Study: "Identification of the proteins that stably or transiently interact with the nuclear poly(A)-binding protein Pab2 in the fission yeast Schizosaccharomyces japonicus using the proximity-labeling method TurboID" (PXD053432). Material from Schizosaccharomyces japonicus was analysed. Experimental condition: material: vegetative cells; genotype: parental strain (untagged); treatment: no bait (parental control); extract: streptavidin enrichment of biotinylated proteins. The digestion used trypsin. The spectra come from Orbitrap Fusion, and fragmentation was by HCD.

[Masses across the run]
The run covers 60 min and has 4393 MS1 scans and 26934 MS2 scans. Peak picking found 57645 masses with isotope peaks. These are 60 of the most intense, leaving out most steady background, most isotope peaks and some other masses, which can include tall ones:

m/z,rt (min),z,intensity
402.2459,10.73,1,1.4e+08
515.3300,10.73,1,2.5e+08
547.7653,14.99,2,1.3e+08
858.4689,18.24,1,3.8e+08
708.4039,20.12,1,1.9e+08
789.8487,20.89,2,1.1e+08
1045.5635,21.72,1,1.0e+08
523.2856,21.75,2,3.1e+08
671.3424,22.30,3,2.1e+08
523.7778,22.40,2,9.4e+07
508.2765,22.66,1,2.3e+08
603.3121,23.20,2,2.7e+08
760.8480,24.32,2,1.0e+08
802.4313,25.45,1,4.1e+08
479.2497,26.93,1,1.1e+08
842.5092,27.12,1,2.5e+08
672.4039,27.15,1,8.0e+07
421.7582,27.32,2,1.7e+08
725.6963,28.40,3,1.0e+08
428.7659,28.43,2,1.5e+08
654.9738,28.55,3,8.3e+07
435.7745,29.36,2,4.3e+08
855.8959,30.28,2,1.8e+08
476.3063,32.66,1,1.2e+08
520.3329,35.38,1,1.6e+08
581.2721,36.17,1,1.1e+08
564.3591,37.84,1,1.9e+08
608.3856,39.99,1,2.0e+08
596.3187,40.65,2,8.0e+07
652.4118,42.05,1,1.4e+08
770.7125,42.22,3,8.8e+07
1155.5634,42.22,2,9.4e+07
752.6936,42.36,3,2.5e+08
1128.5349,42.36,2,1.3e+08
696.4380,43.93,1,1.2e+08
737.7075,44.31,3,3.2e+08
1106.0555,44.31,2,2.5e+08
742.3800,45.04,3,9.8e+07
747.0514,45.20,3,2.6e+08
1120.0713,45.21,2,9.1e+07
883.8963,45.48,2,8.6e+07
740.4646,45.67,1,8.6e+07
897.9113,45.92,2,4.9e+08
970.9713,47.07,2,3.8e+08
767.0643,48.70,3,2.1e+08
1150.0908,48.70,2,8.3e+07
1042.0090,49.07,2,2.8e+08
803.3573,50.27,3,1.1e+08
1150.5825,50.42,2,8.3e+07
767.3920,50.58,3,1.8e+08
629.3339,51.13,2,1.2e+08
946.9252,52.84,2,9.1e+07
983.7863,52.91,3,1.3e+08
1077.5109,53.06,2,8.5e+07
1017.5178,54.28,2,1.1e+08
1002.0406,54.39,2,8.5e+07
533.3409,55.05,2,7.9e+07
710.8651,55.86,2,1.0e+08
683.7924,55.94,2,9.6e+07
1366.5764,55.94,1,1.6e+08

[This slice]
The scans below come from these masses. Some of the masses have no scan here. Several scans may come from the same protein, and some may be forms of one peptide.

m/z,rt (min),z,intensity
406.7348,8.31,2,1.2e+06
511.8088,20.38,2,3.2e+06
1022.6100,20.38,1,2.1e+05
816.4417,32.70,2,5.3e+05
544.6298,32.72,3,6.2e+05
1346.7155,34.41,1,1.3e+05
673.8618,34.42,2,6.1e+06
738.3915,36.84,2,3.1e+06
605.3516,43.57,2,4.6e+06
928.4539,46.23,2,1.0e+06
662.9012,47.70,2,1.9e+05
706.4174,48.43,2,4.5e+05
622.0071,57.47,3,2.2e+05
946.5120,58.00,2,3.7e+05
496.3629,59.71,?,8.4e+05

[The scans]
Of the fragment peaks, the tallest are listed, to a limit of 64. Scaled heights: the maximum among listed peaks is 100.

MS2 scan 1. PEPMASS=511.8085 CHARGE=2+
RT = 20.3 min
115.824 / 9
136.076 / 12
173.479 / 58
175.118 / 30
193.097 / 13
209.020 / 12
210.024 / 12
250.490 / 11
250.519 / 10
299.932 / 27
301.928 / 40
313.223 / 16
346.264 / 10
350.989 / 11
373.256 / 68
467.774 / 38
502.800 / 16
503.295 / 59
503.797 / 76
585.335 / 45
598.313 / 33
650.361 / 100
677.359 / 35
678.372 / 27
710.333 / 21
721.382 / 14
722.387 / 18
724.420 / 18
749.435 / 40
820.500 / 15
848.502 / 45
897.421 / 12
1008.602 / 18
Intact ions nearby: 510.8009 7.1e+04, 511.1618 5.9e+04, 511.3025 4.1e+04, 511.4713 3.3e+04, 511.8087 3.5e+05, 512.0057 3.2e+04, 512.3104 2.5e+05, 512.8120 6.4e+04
Possible sequences:
1. APIRPDVVR (prob. 95%)
Labelled peaks: y1 = 175.12; y3 = 373.26; y8-NH3++ = 467.77; precursor-H2O++ = 502.80; precursor-NH3++ = 503.30; y5 = 585.34; b6 = 650.36; b7 = 749.44; a8 = 820.50; b8 = 848.50

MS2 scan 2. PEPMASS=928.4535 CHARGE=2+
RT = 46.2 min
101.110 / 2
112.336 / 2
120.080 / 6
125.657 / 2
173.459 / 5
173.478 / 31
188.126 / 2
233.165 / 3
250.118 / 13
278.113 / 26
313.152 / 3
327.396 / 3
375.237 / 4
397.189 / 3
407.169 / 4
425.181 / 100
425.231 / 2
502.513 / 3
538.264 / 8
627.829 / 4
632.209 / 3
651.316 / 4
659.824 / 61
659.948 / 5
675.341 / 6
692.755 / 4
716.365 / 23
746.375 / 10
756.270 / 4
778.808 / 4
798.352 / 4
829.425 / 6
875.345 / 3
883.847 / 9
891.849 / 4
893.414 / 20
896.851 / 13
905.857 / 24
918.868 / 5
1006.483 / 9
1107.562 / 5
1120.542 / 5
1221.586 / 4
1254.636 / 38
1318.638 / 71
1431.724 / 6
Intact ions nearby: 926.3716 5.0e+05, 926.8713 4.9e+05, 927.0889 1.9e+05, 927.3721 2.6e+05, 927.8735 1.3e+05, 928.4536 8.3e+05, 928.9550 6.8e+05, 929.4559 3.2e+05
Possible sequences:
1. NYFLPTNIM(ox)ANADVTR (prob. 99%)
Labelled peaks: F immonium = 120.08; a2 = 250.12; b2 = 278.11; internal PTN = 313.15; y3 = 375.24; a3 = 397.19; b3-H2O = 407.17; b3 = 425.18; b4 = 538.26; y12-CH4SO++ = 627.83; y12-NH3++ = 651.32; y12++ = 659.82; y6 = 675.34; y13++ = 716.37; y7 = 746.38; y8 = 893.41; y10 = 1120.54; y11 = 1221.59; y12-CH4SO = 1254.64; y12 = 1318.64; y13 = 1431.72

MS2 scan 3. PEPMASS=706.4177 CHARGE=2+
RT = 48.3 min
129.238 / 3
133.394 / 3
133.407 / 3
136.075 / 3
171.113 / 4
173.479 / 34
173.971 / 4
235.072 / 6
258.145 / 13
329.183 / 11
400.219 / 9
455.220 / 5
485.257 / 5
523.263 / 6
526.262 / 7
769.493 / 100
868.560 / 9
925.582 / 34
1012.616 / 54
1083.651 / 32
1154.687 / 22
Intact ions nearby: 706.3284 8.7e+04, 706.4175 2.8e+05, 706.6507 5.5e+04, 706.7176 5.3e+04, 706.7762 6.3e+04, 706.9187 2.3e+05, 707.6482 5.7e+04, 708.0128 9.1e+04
Possible sequences:
1. SAVAASGVPSLLLAR (prob. 90%)
Labelled peaks: internal AV = 171.11; b3 = 258.15; b4 = 329.18; b5 = 400.22; b7-H2O = 526.26; y7 = 769.49; y8 = 868.56; y9 = 925.58; y10 = 1012.62; y11 = 1083.65; y12 = 1154.69

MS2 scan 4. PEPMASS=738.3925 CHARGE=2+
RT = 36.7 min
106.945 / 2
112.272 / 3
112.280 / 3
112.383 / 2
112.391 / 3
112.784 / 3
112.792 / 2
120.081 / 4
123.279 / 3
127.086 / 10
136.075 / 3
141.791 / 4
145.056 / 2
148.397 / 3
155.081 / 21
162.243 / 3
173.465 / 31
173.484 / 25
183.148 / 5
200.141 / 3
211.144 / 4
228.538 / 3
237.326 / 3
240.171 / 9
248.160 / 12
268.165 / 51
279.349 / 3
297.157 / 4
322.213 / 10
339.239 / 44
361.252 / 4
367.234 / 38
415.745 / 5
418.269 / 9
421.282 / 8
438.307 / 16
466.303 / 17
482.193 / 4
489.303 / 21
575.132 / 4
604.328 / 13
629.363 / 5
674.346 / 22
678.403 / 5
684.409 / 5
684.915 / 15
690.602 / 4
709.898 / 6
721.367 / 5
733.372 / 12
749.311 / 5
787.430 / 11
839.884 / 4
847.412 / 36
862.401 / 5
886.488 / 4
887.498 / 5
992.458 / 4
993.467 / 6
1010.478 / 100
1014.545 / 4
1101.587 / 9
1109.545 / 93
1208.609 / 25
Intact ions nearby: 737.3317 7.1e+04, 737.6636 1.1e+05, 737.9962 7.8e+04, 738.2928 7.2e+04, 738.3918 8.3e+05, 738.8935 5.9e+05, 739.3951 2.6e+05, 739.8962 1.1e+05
Possible sequences:
1. GPLVVYNEDAGITK (prob. 99%)
Labelled peaks: a2 = 127.09; Y immonium = 136.08; b2 = 155.08; internal PL-CO = 183.15; internal PL = 211.14; a3 = 240.17; y2 = 248.16; b3 = 268.17; a4 = 339.24; b4 = 367.23; y4 = 418.27; a5 = 438.31; b5 = 466.30; y5 = 489.30; y6 = 604.33; b6 = 629.36; y7 = 733.37; y8 = 847.41; y9-H2O = 992.46; y9 = 1010.48; y10 = 1109.55; y11 = 1208.61

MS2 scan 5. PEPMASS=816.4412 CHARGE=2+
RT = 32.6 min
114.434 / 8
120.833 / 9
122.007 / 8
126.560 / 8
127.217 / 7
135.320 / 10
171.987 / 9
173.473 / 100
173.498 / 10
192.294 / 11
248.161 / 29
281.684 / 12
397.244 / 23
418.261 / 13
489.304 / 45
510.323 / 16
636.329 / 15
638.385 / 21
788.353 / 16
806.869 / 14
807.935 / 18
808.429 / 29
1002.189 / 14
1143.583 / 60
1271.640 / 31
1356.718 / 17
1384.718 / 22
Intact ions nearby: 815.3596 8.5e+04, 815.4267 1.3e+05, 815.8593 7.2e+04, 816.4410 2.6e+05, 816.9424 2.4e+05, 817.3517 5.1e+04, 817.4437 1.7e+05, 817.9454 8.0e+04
Compared with scan 4, this peptide measures about 156.10 Da heavier. The peaks in common include scan 4's y2, y4 and y5.
Possible sequences:
1. RGPLVVYNEDAGITK (prob. 90%)
Labelled peaks: y2 = 248.16; y4 = 418.26; y5 = 489.30; b12++ = 636.33; precursor-NH3++ = 807.94; b10 = 1143.58; b12 = 1271.64; b13 = 1384.72

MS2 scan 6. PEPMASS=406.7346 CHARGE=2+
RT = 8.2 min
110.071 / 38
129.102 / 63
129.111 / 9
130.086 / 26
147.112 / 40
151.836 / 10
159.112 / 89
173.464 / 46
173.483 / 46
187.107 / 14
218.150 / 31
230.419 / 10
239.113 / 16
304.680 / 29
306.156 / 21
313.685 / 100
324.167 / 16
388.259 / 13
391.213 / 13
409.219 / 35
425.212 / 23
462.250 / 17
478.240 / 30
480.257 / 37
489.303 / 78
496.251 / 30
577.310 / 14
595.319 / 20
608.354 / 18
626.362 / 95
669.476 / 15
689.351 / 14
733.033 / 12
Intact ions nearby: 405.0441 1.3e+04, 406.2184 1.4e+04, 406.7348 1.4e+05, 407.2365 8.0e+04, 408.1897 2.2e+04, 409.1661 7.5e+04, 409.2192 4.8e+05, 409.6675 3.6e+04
Possible sequences:
1. SVHTAVAK (prob. 99%)
Labelled peaks: H immonium = 110.07; y1-H2O = 129.10; y1-NH3 = 130.09; y1 = 147.11; a2 = 159.11; b2 = 187.11; y2 = 218.15; internal HT = 239.11; y6-H2O++ = 304.68; b3-H2O = 306.16; y6++ = 313.69; b3 = 324.17; y4 = 388.26; internal VHTA = 409.22; b4 = 425.21; b5-H2O = 478.24; y5 = 489.30; b5 = 496.25; b6-H2O = 577.31; b6 = 595.32; y6-H2O = 608.35; y6 = 626.36

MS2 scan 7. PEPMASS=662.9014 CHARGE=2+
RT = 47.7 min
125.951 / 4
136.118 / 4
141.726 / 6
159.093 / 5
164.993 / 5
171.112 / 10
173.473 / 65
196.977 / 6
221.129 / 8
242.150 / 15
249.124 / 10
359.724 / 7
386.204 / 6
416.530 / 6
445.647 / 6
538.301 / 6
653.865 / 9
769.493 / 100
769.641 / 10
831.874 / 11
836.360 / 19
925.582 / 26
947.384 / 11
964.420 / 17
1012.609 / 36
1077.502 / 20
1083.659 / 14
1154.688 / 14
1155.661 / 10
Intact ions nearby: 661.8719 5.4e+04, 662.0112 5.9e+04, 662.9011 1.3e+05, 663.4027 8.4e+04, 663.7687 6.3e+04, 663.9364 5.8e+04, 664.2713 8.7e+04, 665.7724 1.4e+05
Compared with scan 3, the neutral mass is about 87.03 Da lighter. Shared peaks include scan 3's y7, y9, y10, y11 and y12. Shifted by that mass: that scan's b3 to 171.11 (b2 here), b4 to 242.15 (b3 here).
Possible sequences:
1. AVAASGVPSLLLAR (prob. 90%)
Labelled peaks: b2 = 171.11; b3 = 242.15; b7-H2O = 538.30; y7 = 769.49; y9 = 925.58; y10 = 1012.61; y11 = 1083.66; y12 = 1154.69

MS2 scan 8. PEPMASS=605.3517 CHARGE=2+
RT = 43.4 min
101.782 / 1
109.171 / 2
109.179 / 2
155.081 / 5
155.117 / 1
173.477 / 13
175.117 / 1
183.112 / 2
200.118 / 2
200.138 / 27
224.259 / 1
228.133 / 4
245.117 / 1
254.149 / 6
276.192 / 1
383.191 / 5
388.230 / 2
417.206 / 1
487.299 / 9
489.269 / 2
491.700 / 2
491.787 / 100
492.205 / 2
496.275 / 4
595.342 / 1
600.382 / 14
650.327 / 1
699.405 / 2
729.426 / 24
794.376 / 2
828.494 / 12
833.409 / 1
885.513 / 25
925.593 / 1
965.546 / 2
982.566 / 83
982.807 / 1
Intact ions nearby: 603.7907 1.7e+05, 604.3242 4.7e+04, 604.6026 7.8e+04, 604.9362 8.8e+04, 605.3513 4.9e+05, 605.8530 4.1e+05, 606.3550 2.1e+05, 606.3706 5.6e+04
Possible sequences:
1. NIPGVELVNVR (prob. 99%)
Labelled peaks: internal PG = 155.08; y1 = 175.12; a2 = 200.14; b2 = 228.13; internal PGV = 254.15; internal PGVE = 383.19; y3 = 388.23; y4 = 487.30; y9++ = 491.79; internal PGVEL = 496.28; internal PGVELV = 595.34; y5 = 600.38; y6 = 729.43; y7 = 828.49; y8 = 885.51; y9-NH3 = 965.55; y9 = 982.57

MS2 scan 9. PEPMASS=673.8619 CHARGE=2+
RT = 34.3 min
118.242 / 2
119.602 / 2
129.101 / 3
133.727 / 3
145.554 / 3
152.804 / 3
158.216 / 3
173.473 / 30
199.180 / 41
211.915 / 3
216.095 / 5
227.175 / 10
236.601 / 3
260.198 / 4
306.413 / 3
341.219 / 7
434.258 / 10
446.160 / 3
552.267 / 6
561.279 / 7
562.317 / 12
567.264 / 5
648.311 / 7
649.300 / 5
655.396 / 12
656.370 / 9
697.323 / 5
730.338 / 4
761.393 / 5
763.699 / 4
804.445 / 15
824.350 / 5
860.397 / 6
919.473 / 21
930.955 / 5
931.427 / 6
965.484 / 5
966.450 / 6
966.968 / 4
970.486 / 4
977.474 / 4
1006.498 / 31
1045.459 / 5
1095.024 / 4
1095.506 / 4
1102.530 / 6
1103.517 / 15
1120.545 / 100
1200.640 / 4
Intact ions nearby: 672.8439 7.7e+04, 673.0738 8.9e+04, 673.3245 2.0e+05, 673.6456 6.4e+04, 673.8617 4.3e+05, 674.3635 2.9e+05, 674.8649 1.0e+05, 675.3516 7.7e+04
Possible sequences:
1. LINSDEIQSSIK (prob. 99%)
Labelled peaks: y1-H2O = 129.10; a2 = 199.18; b2 = 227.18; y2 = 260.20; b3 = 341.22; y4 = 434.26; y10-NH3++ = 552.27; y5 = 562.32; y7 = 804.45; y8 = 919.47; y9 = 1006.50; y10-H2O = 1102.53; y10-NH3 = 1103.52; y10 = 1120.55

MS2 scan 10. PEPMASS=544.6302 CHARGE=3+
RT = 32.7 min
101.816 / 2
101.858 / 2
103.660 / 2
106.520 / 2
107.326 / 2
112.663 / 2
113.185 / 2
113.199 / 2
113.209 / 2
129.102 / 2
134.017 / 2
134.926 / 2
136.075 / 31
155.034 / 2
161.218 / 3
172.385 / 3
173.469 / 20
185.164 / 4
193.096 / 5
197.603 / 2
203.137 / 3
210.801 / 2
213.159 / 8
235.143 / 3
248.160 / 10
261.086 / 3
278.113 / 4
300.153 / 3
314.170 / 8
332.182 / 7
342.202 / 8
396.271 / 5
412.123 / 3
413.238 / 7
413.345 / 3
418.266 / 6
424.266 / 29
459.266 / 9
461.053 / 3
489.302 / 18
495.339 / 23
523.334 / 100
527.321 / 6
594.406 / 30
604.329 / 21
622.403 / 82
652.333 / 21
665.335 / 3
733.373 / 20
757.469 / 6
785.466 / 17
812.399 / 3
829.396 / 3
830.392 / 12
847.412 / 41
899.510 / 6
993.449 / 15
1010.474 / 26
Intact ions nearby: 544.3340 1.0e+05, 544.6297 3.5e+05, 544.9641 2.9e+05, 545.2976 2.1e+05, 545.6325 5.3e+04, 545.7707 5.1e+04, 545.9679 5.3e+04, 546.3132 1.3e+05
Same neutral mass as scan 5, at another charge and at about the same time. The peaks in common include that scan's y2, y4 and y5.
Possible sequences:
1. RGPLVVYNEDAGITK (prob. 99%)
Labelled peaks: y1-H2O = 129.10; Y immonium = 136.08; internal LV-CO = 185.16; internal LV = 213.16; y2 = 248.16; internal YN = 278.11; a4 = 396.27; y4 = 418.27; b4 = 424.27; y5 = 489.30; a5 = 495.34; b5 = 523.33; a6 = 594.41; y6 = 604.33; b6 = 622.40; y7 = 733.37; a7 = 757.47; b7 = 785.47; y8-H2O = 829.40; y8-NH3 = 830.39; y8 = 847.41; b8 = 899.51; y9-NH3 = 993.45; y9 = 1010.47

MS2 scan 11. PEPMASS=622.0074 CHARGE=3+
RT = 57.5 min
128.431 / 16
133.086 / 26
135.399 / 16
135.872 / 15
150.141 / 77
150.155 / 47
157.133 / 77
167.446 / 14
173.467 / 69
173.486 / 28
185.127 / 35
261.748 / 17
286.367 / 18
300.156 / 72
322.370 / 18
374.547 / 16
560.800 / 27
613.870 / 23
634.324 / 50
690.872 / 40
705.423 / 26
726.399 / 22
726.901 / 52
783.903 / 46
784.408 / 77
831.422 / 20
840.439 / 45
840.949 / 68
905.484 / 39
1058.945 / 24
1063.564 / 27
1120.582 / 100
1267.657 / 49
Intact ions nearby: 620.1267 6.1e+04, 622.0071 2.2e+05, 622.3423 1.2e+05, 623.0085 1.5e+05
Possible sequences:
1. ALLDALFGSATEASELKK (prob. 90%)
Labelled peaks: a2 = 157.13; b2 = 185.13; internal LDA = 300.16; y11++ = 560.80; y12++ = 634.32; y13++ = 690.87; y14++ = 726.40; y15++ = 783.90; y15++ isotope = 784.41; y16++ = 840.44; y8 = 905.48; y10 = 1063.56; y11 = 1120.58; y12 = 1267.66

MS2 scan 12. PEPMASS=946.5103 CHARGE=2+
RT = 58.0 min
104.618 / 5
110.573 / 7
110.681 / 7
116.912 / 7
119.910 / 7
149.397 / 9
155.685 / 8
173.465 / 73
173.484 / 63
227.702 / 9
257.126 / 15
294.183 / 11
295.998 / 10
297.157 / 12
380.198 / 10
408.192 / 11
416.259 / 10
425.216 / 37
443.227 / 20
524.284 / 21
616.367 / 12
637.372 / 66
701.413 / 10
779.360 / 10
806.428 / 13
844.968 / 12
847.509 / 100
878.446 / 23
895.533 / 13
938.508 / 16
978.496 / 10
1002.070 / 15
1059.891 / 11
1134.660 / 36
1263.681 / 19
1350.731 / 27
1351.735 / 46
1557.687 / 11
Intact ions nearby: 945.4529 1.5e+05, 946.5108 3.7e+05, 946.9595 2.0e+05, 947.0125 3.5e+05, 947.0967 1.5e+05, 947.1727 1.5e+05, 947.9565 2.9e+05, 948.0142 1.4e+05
Possible sequences:
1. SVQGAVSESTVPLPFVFK (prob. 90%)
Labelled peaks: internal QGA = 257.13; y2 = 294.18; b3-H2O = 297.16; b5-H2O = 425.22; b5 = 443.23; b6-H2O = 524.28; y5 = 637.37; y7 = 847.51; y10 = 1134.66; y12 = 1350.73

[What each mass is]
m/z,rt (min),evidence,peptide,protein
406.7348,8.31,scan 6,SVHTAVAK,rpl4
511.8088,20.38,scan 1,APIRPDVVR,rpl4
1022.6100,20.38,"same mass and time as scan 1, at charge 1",APIRPDVVR,rpl4
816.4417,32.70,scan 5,RGPLVVYNEDAGITK,rpl4
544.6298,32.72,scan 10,RGPLVVYNEDAGITK,rpl4
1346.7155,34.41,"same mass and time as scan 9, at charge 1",LINSDEIQSSIK,rpl4
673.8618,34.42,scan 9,LINSDEIQSSIK,rpl4
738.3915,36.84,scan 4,GPLVVYNEDAGITK,rpl4
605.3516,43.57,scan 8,NIPGVELVNVR,rpl4
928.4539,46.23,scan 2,NYFLPTNIM(ox)ANADVTR,rpl4
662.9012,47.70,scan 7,AVAASGVPSLLLAR,rpl4
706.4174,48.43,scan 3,SAVAASGVPSLLLAR,rpl4
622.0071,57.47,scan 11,ALLDALFGSATEASELKK,rpl4
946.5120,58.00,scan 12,SVQGAVSESTVPLPFVFK,rpl4
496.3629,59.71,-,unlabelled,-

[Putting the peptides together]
- Scans 1, 2, 3, 4, 5, 6, 7, 8, 9, 10, 11 and 12: 11 peptides of 60S ribosomal protein L2 (rpl4, T0TB34). These scans cover residues 12-46, 126-140, 205-219, 223-233 and 258-303 of its 363 residues.